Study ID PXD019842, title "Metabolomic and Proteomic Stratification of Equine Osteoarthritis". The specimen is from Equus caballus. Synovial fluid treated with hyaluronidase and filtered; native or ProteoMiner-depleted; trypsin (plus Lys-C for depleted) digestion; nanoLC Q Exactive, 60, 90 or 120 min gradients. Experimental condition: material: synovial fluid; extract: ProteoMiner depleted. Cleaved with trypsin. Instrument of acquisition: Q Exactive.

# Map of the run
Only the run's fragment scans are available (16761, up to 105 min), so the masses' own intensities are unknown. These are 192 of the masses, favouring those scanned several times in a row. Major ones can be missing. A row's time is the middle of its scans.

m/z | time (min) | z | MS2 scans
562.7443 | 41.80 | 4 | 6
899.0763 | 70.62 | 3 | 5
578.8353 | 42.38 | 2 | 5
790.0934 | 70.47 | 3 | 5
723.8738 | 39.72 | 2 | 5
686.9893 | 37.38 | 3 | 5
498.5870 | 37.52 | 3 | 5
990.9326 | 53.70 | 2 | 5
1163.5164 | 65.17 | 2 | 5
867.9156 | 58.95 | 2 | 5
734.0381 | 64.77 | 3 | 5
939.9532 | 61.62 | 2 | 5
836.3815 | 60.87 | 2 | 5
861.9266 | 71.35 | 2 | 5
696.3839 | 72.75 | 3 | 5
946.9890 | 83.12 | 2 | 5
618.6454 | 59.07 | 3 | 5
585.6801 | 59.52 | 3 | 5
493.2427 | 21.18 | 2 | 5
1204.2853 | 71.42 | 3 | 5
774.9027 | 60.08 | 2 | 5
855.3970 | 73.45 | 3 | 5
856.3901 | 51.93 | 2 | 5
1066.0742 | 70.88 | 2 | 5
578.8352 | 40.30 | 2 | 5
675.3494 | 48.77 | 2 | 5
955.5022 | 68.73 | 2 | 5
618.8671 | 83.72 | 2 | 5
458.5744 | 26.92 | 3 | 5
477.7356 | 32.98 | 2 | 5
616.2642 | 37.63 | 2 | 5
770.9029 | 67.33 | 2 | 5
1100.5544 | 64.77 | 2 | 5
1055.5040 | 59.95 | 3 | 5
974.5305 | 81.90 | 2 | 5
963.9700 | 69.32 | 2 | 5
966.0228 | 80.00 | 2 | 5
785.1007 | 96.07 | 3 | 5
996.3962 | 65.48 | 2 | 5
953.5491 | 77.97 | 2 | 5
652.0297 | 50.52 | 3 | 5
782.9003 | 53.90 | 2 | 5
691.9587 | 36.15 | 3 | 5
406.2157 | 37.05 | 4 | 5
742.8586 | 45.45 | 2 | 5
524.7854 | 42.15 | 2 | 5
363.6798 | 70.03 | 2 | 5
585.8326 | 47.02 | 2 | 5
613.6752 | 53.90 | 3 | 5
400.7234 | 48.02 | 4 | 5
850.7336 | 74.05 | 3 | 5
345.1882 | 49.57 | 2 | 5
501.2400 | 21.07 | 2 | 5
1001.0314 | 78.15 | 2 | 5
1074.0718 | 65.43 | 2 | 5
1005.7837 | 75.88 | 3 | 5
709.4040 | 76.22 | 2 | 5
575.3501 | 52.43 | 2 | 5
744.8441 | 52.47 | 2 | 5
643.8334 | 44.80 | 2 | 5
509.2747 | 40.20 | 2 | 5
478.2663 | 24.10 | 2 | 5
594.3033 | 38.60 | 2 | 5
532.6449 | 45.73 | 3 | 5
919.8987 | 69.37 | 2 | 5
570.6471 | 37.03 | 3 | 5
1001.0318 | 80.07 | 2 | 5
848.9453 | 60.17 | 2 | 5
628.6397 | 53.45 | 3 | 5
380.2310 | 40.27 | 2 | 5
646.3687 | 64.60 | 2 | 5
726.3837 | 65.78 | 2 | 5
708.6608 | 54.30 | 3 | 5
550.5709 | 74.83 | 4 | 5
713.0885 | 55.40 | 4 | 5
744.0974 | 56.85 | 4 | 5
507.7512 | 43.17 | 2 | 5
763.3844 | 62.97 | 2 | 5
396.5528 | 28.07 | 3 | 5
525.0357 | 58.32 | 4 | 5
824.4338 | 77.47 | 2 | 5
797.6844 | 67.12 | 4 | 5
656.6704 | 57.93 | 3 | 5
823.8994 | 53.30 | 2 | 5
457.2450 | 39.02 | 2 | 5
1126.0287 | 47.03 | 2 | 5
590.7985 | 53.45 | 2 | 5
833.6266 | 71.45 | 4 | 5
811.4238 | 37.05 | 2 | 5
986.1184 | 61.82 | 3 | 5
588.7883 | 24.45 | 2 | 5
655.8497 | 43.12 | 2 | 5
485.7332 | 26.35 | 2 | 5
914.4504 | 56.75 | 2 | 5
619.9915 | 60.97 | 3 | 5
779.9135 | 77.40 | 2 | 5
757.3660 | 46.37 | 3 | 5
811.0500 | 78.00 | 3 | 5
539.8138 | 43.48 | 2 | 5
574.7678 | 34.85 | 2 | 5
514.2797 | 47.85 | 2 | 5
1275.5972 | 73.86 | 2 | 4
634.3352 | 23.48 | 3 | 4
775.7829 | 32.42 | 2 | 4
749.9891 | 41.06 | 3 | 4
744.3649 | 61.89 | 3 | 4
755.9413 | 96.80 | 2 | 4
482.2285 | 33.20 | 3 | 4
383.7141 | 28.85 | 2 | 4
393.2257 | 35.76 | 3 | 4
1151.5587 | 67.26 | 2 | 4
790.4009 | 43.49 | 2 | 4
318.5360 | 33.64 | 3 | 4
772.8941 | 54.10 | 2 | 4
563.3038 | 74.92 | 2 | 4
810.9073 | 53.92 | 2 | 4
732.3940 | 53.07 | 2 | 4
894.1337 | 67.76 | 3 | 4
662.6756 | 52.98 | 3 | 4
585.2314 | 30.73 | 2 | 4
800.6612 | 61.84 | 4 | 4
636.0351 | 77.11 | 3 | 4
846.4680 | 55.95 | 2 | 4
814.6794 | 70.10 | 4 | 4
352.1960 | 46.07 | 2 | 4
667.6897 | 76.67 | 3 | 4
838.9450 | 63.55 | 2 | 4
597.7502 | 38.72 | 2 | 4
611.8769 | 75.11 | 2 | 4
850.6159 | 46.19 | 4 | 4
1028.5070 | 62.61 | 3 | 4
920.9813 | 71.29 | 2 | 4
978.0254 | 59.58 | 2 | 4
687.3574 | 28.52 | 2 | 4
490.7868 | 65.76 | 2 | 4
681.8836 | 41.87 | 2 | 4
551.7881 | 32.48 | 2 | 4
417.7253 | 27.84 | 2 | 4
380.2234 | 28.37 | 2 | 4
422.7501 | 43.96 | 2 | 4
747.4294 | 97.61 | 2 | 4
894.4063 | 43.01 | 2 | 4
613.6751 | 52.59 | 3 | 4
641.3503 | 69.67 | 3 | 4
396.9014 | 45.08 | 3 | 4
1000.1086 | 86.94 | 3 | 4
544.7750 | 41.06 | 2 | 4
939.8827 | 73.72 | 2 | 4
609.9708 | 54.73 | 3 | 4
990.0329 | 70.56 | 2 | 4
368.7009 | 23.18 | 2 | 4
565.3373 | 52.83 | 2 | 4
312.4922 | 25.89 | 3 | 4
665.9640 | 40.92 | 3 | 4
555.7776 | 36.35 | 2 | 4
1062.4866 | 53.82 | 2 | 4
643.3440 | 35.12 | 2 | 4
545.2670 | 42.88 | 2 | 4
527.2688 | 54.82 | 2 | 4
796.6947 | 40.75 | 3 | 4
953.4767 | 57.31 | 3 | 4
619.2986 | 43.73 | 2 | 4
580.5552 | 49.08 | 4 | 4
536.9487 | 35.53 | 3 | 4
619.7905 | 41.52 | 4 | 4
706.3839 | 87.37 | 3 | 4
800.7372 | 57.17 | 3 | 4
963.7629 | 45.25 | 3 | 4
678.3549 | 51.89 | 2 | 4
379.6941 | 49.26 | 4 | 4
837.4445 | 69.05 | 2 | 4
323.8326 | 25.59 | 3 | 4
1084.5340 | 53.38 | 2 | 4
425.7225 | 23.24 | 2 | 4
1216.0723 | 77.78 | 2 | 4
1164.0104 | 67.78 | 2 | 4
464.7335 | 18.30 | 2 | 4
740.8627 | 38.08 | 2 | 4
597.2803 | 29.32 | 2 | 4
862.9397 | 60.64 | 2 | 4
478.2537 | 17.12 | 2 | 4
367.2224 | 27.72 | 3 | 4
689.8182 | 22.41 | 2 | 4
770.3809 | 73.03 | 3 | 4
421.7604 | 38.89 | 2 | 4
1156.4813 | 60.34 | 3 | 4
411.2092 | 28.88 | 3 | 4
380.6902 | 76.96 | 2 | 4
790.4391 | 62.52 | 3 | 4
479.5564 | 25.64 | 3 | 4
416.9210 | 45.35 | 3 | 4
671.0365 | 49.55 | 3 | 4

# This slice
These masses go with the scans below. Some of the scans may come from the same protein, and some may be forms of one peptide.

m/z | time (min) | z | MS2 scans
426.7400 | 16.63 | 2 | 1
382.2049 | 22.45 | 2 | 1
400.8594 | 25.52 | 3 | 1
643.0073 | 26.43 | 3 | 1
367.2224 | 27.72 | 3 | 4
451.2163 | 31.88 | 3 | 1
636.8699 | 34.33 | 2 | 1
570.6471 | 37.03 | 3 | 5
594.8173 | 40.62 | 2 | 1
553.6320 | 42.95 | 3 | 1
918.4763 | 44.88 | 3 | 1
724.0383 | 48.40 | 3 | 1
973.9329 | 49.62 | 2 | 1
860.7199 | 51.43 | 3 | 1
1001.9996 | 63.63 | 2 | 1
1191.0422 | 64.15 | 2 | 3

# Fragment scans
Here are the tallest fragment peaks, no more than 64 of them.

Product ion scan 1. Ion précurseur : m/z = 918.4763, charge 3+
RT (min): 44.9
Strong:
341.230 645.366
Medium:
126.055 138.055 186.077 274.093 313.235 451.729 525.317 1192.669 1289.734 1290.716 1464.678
Marked peaks: 525.317 [y5], 1192.669 [y11], 1289.734 [y12], 645.366 [y12²⁺], 341.230 [b3], 1464.678 [b14], 313.235 [a3]
ID: RAIPPNNSNAAENDPPTVELQGPVPR
Posterior probability: 0.60
Other candidates: other (confidence 0.40)
Source protein: Coagulation factor XIII A chain (F13A1, F6UZI2), if the peptide is right

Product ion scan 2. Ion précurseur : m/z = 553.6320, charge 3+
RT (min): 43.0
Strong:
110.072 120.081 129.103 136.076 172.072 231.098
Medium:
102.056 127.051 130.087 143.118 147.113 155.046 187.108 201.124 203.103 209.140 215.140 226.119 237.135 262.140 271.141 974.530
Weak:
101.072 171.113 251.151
Marked peaks: 147.113 [y1], 262.140 [y2], 974.530 [y8], 172.072 [b2], 271.141 [b3], 129.103 [y1-H2O], 130.087 [y1-NH3], 155.046 [b2-NH3], 102.056 [imm(E)]
ID: GNVATEISIERNLDK
Posterior probability: 0.90
Source protein: Apolipoprotein B (APOB, A0A3Q2HRX3)

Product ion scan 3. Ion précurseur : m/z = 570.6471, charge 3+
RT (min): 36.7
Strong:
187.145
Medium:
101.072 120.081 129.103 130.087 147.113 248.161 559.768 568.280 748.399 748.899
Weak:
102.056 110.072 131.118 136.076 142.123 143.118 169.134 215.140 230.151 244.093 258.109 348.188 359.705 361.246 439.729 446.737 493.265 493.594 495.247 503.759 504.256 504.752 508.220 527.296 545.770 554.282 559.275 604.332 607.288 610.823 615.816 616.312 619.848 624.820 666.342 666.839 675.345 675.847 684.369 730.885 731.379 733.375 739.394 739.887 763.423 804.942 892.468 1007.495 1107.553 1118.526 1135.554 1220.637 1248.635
Marked peaks: 147.113 [y1], 248.161 [y2], 361.246 [y3], 604.332 [y5], 733.375 [y6], 619.848 [y10²⁺], 684.369 [y11²⁺], 748.399 [y12²⁺], 804.942 [y13²⁺], 215.140 [b2], 1220.637 [b10], 610.823 [b10²⁺], 675.345 [b11²⁺], 129.103 [y1-H2O], 130.087 [y1-NH3], 230.151 [y2-H2O], 739.394 [y12-H2O²⁺], 739.887 [y12-NH3²⁺], 666.342 [b11-H2O²⁺], 666.839 [b11-NH3²⁺], 187.145 [a2], 244.093 [int. EN], 258.109 [int. QE], 527.296 [int. QELR], 101.072 [imm(Q)], 102.056 [imm(E)], 110.072 [imm(H)], 675.847 [b11²⁺ M+1], 748.899 [y12²⁺ M+1]
ID: TLQELRVHENEITK
Posterior probability: 0.99
Source protein: Decorin (DCN, O46542)

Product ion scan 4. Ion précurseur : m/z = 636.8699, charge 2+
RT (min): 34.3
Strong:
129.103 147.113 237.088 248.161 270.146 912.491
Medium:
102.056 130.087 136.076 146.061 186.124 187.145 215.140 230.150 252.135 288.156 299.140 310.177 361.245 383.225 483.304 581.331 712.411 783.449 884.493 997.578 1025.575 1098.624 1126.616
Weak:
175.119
Marked peaks: 147.113 [y1], 248.161 [y2], 361.245 [y3], 483.304 [b4], 712.411 [b6], 783.449 [b7], 912.491 [b8], 1025.575 [b9], 1126.616 [b10], 129.103 [y1-H2O], 130.087 [y1-NH3], 230.150 [y2-H2O], 383.225 [b7-H2O²⁺], 884.493 [a8], 997.578 [a9], 1098.624 [a10], 187.145 [int. LT-CO], 215.140 [int. LT], 102.056 [imm(E)]
ID: NRLVQTAELTK
Posterior probability: 0.99
Source protein: Glia maturation factor gamma (GMFG, A0A3Q2HNJ9)

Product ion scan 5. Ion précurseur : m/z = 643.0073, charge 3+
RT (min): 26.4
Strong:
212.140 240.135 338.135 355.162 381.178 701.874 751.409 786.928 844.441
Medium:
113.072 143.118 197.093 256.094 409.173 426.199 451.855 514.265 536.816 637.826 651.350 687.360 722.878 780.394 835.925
Marked peaks: 536.816 [y9²⁺], 651.350 [y11²⁺], 701.874 [y12²⁺], 751.409 [y13²⁺], 786.928 [y14²⁺], 844.441 [y15²⁺], 240.135 [b2], 355.162 [b3], 426.199 [b4], 835.925 [y15-NH3²⁺], 338.135 [b3-NH3], 409.173 [b4-NH3], 212.140 [a2]
ID: [+26.0157]-VNDAVTNDRVQTTRPSK
Posterior probability: 0.35
Other candidates: other (confidence 0.65)
Source protein: a variant or close relative of Immmunoglobulin lambda light chain variable region (IGL, A0A0A1E470), if the peptide is right

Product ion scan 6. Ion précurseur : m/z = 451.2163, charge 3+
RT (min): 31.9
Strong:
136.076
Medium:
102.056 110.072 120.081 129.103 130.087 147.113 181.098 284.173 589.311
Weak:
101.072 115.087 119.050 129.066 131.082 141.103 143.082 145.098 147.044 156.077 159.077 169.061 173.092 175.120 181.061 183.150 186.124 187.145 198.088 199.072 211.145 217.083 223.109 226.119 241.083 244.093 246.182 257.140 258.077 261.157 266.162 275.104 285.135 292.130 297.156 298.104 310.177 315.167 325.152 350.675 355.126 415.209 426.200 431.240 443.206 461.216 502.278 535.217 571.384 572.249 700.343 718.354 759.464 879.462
Marked peaks: 147.113 [y1], 284.173 [y2], 431.240 [y3], 502.278 [y4], 589.311 [y5], 718.354 [y6], 292.130 [b2], 535.217 [b5], 129.103 [y1-H2O], 130.087 [y1-NH3], 266.162 [y2-H2O], 700.343 [y6-H2O], 350.675 [y6-H2O²⁺], 275.104 [b2-NH3], 131.082 [int. SA-CO], 159.077 [int. SA], 199.072 [int. ES-H2O], 217.083 [int. ES], 244.093 [int. EGG], 257.140 [int. FH-CO], 285.135 [int. FH], 443.206 [int. SAFH], 101.072 [imm(Q)], 102.056 [imm(E)], 110.072 [imm(H)], 120.081 [imm(F)], 136.076 [imm(Y)]
ID: YQEGGVESAFHK
Posterior probability: 0.99
Source protein: Macrophage-capping protein (CAPG, A0A3Q2H7R9)

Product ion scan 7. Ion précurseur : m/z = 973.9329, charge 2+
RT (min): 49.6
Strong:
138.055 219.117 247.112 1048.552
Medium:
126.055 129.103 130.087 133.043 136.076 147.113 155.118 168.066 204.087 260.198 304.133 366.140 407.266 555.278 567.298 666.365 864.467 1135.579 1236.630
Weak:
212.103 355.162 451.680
Marked peaks: 147.113 [y1], 260.198 [y2], 407.266 [y3], 567.298 [y4], 666.365 [y5], 864.467 [y7], 1048.552 [y9], 1135.579 [y10], 1236.630 [y11], 247.112 [b2], 304.133 [b3], 129.103 [y1-H2O], 130.087 [y1-NH3], 219.117 [a2], 133.043 [imm(C(cam))]
ID: M[+15.9949]VGSC[+57.0215]C[+57.0215]TSPSPTVC[+57.0215]FLK
Posterior probability: 0.99
Source protein: Vitamin D-binding protein (GC, F6T0P6)

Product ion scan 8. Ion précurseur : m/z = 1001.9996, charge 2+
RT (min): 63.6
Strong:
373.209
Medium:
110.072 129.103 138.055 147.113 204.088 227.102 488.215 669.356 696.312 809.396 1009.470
Marked peaks: 147.113 [y1], 373.209 [y3], 669.356 [y6], 488.215 [b4], 696.312 [b6], 809.396 [b7], 1009.470 [b9], 129.103 [y1-H2O], 227.102 [int. EP], 110.072 [imm(H)]
ID: [+42.0106]-SNPFAHLAEPLDPAQPEK
Posterior probability: 0.90
Source protein: Cytoplasmic aconitate hydratase (ACO1, A0A9L0STE1)

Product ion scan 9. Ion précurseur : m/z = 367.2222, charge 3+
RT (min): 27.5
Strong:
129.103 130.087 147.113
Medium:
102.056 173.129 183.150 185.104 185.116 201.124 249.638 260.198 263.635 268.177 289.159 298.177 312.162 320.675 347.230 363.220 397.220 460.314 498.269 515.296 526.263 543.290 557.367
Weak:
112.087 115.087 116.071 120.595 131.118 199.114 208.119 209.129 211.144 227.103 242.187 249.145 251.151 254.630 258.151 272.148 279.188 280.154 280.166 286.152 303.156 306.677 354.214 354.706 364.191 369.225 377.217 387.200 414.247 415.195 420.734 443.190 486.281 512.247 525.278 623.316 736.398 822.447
Marked peaks: 147.113 [y1], 260.198 [y2], 347.230 [y3], 460.314 [y4], 557.367 [y5], 279.188 [y5²⁺], 486.281 [y8²⁺], 414.247 [b3], 543.290 [b4], 272.148 [b4²⁺], 320.675 [b5²⁺], 377.217 [b6²⁺], 420.734 [b7²⁺], 129.103 [y1-H2O], 130.087 [y1-NH3], 242.187 [y2-H2O], 268.177 [b2-NH3], 397.220 [b3-NH3], 199.114 [b3-NH3²⁺], 525.278 [b4-H2O], 526.263 [b4-NH3], 263.635 [b4-NH3²⁺], 623.316 [b5-NH3], 312.162 [b5-NH3²⁺], 736.398 [b6-NH3], 822.447 [b7-H2O], 515.296 [a4], 173.129 [int. LS-CO], 183.150 [int. PL-CO], 201.124 [int. LS], 211.144 [int. PL], 227.103 [int. EP], 280.166 [int. PLS-H2O], 286.152 [int. RE], 298.177 [int. PLS], 415.195 [int. REE], 512.247 [int. REEP], 102.056 [imm(E)], 112.087 [imm(R-NH3)]
ID: KREEPLSLK
Posterior probability: 0.90

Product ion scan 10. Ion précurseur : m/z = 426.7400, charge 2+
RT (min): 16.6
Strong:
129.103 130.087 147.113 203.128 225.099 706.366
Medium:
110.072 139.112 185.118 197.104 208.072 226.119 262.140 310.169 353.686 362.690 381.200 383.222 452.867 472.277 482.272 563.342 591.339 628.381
Marked peaks: 147.113 [y1], 262.140 [y2], 472.277 [y4], 628.381 [y5], 383.222 [y6²⁺], 225.099 [b2], 381.200 [b3], 591.339 [b5], 706.366 [b6], 353.686 [b6²⁺], 129.103 [y1-H2O], 130.087 [y1-NH3], 197.104 [a2], 563.342 [a5], 482.272 [int. RPLD], 110.072 [imm(H)]
ID: SHRPLDK
Posterior probability: 0.99
Source protein: Fibrinogen beta chain (FGB, F6PH38)

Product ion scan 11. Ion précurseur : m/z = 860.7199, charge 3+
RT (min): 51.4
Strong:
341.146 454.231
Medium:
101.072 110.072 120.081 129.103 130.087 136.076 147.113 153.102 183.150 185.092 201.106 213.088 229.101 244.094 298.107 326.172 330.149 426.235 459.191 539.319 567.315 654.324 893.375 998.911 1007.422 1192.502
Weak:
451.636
Marked peaks: 147.113 [y1], 298.107 [y2], 654.324 [y5], 1192.502 [y10], 893.375 [y15²⁺], 1007.422 [y17²⁺], 326.172 [b3], 454.231 [b4], 567.315 [b5], 129.103 [y1-H2O], 130.087 [y1-NH3], 998.911 [y17-NH3²⁺], 183.150 [a2], 426.235 [a4], 539.319 [a5], 185.092 [int. PD-CO], 201.106 [int. PM-CO], 213.088 [int. PD], 229.101 [int. PM], 244.094 [int. DQ], 330.149 [int. PMT], 341.146 [int. PDQ], 459.191 [int. PMTE], 101.072 [imm(Q)], 110.072 [imm(H)], 120.081 [imm(F)]
ID: LPDQLPMTEFSEGDNHDRTVC[+47.9847]K
Posterior probability: 0.40
Other candidates: other (confidence 0.60)
Source protein: Clusterin (CLU, Q29482), if the peptide is right

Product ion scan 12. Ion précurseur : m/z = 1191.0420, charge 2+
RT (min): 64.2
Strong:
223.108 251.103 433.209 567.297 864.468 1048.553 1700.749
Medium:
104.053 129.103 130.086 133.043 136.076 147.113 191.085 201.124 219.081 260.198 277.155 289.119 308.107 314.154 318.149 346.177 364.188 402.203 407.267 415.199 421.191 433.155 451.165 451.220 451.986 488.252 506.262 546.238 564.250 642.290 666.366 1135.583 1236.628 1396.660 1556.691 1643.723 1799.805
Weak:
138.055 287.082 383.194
Relative to scan 7, this peptide measures about 434.22 Da heavier. The peaks in common include scan 7's y2, y3, y4, y5, y7, y9, y10 and y11.
Marked peaks: 147.113 [y1], 260.198 [y2], 407.267 [y3], 567.297 [y4], 666.366 [y5], 864.468 [y7], 1048.553 [y9], 1135.583 [y10], 1236.628 [y11], 1396.660 [y12], 1556.691 [y13], 1643.723 [y14], 1700.749 [y15], 1799.805 [y16], 251.103 [b2], 364.188 [b3], 451.220 [b4], 129.103 [y1-H2O], 130.086 [y1-NH3], 346.177 [b3-H2O], 433.209 [b4-H2O], 564.250 [b5-H2O], 223.108 [a2], 191.085 [int. SM-CO], 201.124 [int. LS], 219.081 [int. SM], 277.155 [int. YL], 308.107 [int. C[+57.0215]F], 318.149 [int. SMV], 383.194 [int. PSPT], 421.191 [int. C[+57.0215]FL], 642.290 [int. PSPTVC[+57.0215]], 104.053 [imm(M)], 133.043 [imm(C(cam))], 136.076 [imm(Y)]
ID: SYLSMVGSC[+57.0215]C[+57.0215]TSPSPTVC[+57.0215]FLK
Posterior probability: 0.99
Source protein: Vitamin D-binding protein (GC, F6T0P6)

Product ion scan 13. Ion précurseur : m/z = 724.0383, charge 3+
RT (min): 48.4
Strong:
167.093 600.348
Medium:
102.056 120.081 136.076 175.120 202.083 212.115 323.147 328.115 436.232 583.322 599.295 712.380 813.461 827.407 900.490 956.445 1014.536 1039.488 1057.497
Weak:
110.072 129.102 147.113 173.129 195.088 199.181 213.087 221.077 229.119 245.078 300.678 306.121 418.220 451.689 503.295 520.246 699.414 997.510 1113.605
Marked peaks: 175.120 [y1], 503.295 [y4], 600.348 [y5], 300.678 [y5²⁺], 699.414 [y6], 813.461 [y7], 900.490 [y8], 1014.536 [y9], 1113.605 [y10], 195.088 [b1], 323.147 [b2], 436.232 [b3], 599.295 [b4], 712.380 [b5], 827.407 [b6], 956.445 [b7], 1057.497 [b8], 583.322 [y5-NH3], 997.510 [y9-NH3], 306.121 [b2-NH3], 418.220 [b3-H2O], 1039.488 [b8-H2O], 520.246 [b8-H2O²⁺], 167.093 [a1], 202.083 [int. NS], 229.119 [int. ID], 245.078 [int. DE], 102.056 [imm(E)], 110.072 [imm(H)], 136.076 [imm(Y)]
ID: [+57.0215]-HQLYIDETVNSNVPTNIR
Posterior probability: 0.55
Other candidates: H[+57.0215]QLYIDETVNSNVPTNIR (confidence 0.35)
Source protein: Fibrinogen beta chain (FGB, F6PH38)

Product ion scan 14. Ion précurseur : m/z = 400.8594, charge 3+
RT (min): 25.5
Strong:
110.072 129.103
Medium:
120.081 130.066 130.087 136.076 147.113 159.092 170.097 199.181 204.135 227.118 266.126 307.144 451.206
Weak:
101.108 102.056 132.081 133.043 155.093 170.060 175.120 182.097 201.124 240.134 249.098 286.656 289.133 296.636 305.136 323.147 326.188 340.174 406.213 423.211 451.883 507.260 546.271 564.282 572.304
Marked peaks: 147.113 [y1], 307.144 [y2], 406.213 [y3], 507.260 [y4], 564.282 [y5], 266.126 [b2], 323.147 [b3], 451.206 [b4], 129.103 [y1-H2O], 130.087 [y1-NH3], 289.133 [y2-H2O], 546.271 [y5-H2O], 249.098 [b2-NH3], 305.136 [b3-H2O], 423.211 [a4], 201.124 [int. TV], 101.108 [imm(K)], 110.072 [imm(H)], 133.043 [imm(C(cam))], 159.092 [imm(W)]
ID: HQGQWGTVC[+57.0215]K
Posterior probability: 0.99
Source protein: CD5 molecule like (CD5L, A0A9L0TP99)

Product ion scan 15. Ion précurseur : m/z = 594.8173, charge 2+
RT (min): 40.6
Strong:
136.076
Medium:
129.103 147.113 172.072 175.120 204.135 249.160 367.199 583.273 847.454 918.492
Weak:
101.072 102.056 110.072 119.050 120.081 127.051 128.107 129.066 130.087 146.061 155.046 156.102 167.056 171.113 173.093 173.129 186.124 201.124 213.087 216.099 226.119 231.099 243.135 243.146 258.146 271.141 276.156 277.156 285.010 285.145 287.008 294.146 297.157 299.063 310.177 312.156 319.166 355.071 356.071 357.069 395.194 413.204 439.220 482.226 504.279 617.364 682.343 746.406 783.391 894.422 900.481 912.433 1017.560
Against scan 2, the neutral mass is about 470.25 Da lighter. The peaks in common include that scan's b2 and b3. Moved by the same mass: that scan's y8 to 504.279 (y4 here).
Marked peaks: 175.120 [y1], 504.279 [y4], 617.364 [y5], 746.406 [y6], 847.454 [y7], 918.492 [y8], 1017.560 [y9], 172.072 [b2], 271.141 [b3], 900.481 [y8-H2O], 155.046 [b2-NH3], 243.146 [a3], 102.056 [imm(E)]
ID: GNVATEISIER
Posterior probability: 0.99
Source protein: Apolipoprotein B (APOB, A0A3Q2HRX3)
Another precursor seems to contribute: YLQTVTDYGK (2+, m/z 594.30): 147.113 [y1], 204.135 [y2], 277.156 [b2], 367.199 [y3], 482.226 [y4], 583.273 [y5], 682.343 [y6], 783.391 [y7]

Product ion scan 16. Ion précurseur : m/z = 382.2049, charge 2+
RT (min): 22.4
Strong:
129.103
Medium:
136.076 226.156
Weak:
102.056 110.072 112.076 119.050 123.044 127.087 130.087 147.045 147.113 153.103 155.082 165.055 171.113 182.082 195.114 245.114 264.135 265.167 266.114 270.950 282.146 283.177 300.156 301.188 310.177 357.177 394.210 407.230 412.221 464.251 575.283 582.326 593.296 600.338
Marked peaks: 147.113 [y1], 310.177 [y2], 407.230 [y3], 464.251 [y4], 593.296 [y5], 171.113 [b2], 300.156 [b3], 357.177 [b4], 129.103 [y1-H2O], 130.087 [y1-NH3], 575.283 [y5-H2O], 153.103 [b2-H2O], 282.146 [b3-H2O], 102.056 [imm(E)], 136.076 [imm(Y)]
ID: VAEGPYK
Posterior probability: 0.95
Source protein: Neutral alpha-glucosidase AB (GANAB, F7C4H8)

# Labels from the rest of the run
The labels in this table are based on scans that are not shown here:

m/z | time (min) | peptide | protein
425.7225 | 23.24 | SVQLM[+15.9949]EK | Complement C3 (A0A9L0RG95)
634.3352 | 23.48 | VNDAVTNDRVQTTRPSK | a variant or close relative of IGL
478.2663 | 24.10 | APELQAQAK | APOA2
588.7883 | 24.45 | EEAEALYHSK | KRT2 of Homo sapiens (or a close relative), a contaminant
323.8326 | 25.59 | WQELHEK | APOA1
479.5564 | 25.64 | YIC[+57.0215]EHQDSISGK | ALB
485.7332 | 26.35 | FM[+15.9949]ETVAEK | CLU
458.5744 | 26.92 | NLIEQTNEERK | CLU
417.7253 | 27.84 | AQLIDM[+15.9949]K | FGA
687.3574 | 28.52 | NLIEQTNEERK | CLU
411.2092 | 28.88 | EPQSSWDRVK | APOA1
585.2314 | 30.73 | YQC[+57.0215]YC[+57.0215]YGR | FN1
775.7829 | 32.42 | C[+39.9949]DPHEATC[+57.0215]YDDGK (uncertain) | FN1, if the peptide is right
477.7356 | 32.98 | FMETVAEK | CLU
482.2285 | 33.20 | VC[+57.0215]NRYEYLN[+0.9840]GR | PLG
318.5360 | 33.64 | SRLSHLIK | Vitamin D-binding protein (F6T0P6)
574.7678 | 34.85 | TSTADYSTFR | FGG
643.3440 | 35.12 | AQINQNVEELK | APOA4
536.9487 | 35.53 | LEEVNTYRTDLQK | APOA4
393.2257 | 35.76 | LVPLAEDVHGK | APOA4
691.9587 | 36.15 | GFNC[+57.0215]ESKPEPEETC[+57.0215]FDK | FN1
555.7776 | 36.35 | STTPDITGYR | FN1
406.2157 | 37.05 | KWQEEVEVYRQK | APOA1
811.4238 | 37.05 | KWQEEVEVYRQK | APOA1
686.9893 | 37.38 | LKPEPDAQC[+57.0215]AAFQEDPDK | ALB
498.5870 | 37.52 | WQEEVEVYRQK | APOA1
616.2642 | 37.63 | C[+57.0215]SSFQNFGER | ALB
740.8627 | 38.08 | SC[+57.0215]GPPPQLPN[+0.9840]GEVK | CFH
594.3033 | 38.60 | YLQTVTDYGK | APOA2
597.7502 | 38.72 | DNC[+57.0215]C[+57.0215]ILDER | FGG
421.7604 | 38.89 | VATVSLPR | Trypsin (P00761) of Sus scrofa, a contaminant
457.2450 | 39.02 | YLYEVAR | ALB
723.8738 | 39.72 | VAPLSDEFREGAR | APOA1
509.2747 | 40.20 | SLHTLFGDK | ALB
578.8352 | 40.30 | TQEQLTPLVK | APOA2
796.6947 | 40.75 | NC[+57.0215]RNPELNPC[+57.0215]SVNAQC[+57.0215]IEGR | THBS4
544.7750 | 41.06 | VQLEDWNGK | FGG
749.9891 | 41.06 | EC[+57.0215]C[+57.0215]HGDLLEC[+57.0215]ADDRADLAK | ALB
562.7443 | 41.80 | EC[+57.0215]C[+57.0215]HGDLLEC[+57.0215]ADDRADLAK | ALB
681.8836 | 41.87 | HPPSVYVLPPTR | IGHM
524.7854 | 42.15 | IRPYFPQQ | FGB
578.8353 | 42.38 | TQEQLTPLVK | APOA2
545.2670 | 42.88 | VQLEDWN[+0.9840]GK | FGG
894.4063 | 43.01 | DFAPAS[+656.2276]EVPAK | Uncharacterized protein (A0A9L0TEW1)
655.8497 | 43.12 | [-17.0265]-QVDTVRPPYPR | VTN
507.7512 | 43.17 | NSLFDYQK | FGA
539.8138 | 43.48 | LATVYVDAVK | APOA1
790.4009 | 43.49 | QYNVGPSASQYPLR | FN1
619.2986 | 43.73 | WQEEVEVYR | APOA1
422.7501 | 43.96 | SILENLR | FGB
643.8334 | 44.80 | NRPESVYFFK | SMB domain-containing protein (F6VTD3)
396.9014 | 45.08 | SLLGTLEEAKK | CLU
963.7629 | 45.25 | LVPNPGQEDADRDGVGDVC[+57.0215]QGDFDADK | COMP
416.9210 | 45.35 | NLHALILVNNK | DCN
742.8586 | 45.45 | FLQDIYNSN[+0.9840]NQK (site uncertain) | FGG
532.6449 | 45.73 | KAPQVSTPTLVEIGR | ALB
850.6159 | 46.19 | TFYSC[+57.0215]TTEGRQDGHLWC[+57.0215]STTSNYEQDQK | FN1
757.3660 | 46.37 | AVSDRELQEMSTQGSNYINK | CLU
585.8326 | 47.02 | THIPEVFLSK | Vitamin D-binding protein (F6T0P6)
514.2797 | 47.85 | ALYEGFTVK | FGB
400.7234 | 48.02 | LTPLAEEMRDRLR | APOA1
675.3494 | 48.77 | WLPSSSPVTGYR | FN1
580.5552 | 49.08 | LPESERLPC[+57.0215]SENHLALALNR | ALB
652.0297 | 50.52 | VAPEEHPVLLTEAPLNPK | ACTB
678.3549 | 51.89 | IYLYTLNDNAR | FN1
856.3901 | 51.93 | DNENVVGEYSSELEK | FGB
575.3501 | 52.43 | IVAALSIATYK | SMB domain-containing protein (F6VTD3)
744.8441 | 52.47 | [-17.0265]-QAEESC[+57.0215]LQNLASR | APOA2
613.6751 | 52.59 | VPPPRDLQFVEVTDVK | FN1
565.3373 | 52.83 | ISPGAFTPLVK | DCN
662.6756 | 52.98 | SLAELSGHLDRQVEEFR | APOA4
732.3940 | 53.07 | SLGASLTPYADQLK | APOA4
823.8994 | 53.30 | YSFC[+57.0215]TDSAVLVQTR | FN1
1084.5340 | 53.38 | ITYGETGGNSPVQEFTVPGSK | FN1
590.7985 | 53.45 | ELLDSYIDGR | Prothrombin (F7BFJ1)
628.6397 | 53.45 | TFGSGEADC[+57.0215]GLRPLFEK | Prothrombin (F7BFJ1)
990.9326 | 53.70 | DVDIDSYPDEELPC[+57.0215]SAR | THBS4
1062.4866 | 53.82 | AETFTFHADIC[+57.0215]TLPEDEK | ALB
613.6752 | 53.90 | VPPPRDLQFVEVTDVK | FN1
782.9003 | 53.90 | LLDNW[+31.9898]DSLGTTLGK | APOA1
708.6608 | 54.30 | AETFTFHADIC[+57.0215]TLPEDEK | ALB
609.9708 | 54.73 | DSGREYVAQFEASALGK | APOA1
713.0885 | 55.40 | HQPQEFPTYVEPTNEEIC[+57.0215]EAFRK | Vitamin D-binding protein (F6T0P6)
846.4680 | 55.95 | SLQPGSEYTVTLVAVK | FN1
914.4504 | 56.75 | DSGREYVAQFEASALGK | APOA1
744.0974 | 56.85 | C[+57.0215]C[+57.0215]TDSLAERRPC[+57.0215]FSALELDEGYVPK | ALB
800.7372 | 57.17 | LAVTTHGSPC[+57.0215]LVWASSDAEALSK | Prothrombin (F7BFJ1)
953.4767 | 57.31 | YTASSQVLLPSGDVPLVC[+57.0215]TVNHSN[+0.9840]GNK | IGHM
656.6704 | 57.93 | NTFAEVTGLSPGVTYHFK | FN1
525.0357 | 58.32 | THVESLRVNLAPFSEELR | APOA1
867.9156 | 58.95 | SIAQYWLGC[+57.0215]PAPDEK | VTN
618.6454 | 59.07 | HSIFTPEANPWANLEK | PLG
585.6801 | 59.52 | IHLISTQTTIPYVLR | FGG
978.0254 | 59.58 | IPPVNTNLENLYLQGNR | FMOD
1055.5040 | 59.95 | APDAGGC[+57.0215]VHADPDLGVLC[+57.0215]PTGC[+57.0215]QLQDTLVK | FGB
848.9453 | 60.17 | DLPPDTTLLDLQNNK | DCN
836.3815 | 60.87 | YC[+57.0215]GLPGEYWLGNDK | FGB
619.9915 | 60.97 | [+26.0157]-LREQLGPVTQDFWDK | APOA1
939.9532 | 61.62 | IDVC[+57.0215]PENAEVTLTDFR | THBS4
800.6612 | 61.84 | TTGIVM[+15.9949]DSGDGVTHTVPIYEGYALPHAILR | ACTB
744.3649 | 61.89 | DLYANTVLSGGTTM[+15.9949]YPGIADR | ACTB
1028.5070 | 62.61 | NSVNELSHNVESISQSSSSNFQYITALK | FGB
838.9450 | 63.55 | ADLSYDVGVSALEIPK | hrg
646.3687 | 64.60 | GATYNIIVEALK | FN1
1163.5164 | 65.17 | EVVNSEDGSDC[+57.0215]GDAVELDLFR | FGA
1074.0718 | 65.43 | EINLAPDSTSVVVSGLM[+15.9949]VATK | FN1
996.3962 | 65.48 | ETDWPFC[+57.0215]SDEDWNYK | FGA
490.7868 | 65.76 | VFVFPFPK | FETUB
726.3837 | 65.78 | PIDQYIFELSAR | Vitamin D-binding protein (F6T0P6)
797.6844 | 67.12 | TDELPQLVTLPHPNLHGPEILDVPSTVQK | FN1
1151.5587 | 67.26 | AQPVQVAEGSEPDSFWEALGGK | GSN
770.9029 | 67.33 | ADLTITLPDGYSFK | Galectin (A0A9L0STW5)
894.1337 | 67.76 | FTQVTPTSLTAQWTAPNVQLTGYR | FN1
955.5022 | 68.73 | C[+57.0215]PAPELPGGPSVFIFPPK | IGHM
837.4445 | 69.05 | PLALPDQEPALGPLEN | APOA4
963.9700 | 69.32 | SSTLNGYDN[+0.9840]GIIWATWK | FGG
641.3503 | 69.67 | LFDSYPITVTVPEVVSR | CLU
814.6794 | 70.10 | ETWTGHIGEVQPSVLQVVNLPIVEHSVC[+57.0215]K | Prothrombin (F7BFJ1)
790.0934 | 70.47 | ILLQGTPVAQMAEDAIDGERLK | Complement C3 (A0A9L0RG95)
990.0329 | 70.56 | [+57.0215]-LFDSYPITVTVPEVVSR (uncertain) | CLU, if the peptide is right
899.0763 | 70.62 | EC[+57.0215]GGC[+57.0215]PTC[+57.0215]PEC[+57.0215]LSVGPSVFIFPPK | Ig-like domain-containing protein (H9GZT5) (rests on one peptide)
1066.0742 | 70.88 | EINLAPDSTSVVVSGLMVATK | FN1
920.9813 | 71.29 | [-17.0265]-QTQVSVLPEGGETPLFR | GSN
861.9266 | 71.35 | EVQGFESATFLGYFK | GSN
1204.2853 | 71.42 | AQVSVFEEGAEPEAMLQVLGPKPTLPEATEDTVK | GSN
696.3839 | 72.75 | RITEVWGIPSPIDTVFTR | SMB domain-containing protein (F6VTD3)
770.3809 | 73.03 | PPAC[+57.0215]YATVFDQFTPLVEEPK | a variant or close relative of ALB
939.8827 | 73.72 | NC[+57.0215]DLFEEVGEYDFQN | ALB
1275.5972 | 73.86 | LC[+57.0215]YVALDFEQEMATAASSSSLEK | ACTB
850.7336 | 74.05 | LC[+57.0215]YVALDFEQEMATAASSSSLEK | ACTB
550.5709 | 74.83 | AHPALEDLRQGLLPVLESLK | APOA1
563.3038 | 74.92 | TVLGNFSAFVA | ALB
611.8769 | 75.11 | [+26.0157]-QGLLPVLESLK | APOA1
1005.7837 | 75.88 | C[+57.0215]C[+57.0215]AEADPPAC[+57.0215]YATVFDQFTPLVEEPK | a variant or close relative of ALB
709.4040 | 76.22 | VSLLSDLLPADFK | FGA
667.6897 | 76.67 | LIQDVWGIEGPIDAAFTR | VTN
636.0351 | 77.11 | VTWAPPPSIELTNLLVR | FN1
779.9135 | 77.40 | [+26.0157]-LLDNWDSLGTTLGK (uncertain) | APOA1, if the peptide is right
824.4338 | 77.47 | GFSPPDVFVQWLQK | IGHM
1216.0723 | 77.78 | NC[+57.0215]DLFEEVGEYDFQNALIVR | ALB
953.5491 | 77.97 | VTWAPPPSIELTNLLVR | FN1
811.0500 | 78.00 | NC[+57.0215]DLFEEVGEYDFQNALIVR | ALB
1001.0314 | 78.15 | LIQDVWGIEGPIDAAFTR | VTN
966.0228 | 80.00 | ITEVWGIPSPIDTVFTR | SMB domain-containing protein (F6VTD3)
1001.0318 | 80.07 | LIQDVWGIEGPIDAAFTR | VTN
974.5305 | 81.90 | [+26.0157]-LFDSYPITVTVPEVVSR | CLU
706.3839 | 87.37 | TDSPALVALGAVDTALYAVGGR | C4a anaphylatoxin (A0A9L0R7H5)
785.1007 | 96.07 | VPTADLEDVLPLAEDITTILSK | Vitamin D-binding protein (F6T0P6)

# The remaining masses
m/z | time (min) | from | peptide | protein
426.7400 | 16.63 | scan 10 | SHRPLDK | FGB
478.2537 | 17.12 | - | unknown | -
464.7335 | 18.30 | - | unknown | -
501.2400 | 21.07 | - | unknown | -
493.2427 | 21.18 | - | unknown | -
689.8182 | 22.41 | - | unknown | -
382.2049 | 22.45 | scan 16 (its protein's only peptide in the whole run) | VAEGPYK | GANAB (rests on one peptide)
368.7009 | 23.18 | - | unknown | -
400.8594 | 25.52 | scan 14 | HQGQWGTVC[+57.0215]K | CD5L
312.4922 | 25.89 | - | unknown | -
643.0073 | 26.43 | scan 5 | [+26.0157]-VNDAVTNDRVQTTRPSK (only a guess) | a variant or close relative of IGL, if the peptide is right
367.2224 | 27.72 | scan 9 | KREEPLSLK | -
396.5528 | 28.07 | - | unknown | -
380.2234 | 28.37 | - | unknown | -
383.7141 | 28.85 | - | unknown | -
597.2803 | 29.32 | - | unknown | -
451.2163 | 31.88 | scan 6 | YQEGGVESAFHK | CAPG
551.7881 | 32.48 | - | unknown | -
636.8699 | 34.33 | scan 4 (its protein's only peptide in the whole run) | NRLVQTAELTK | GMFG (rests on one peptide)
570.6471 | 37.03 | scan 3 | TLQELRVHENEITK | DCN
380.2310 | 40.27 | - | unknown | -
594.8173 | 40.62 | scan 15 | GNVATEISIER | APOB
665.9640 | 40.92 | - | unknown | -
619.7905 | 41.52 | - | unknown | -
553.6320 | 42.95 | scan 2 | GNVATEISIERNLDK | APOB
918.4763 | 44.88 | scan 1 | RAIPPNNSNAAENDPPTVELQGPVPR (uncertain) | F13A1, if the peptide is right
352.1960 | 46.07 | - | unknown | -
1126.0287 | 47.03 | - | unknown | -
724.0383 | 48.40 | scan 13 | [+57.0215]-HQLYIDETVNSNVPTNIR (site uncertain) | FGB
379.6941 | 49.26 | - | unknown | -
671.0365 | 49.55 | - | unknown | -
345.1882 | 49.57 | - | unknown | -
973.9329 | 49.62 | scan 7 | M[+15.9949]VGSC[+57.0215]C[+57.0215]TSPSPTVC[+57.0215]FLK | Vitamin D-binding protein (F6T0P6)
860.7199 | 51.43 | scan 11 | LPDQLPMTEFSEGDNHDRTVC[+47.9847]K (only a guess) | CLU, if the peptide is right
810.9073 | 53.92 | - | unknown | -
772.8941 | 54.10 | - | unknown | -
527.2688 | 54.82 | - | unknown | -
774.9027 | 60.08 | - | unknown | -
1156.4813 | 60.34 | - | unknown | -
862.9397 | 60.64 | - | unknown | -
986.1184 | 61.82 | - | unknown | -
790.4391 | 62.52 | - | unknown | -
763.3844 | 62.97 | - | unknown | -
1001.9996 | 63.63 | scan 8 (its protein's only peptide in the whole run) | [+42.0106]-SNPFAHLAEPLDPAQPEK | ACO1 (rests on one peptide)
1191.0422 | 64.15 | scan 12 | SYLSMVGSC[+57.0215]C[+57.0215]TSPSPTVC[+57.0215]FLK | Vitamin D-binding protein (F6T0P6)
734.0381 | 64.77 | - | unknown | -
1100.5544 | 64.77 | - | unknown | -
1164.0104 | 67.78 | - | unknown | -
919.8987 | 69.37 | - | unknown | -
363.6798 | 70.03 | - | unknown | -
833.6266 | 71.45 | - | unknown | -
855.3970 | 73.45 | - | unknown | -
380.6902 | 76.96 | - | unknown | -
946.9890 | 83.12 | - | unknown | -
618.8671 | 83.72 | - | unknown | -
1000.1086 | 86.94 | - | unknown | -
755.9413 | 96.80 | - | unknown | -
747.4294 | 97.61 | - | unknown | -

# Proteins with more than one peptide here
- Scans 2 and 15: 2 peptides of Apolipoprotein B (APOB, A0A3Q2HRX3). These scans cover residues 192-206 of its 4562 residues.
- Scans 7 and 12: 2 peptides of Vitamin D-binding protein (GC, F6T0P6). These scans cover residues 195-215 of its 488 residues.
- Scans 10 and 13: 2 peptides of Fibrinogen beta chain (FGB, F6PH38). These scans cover residues 49-55 and 183-200 of its 495 residues.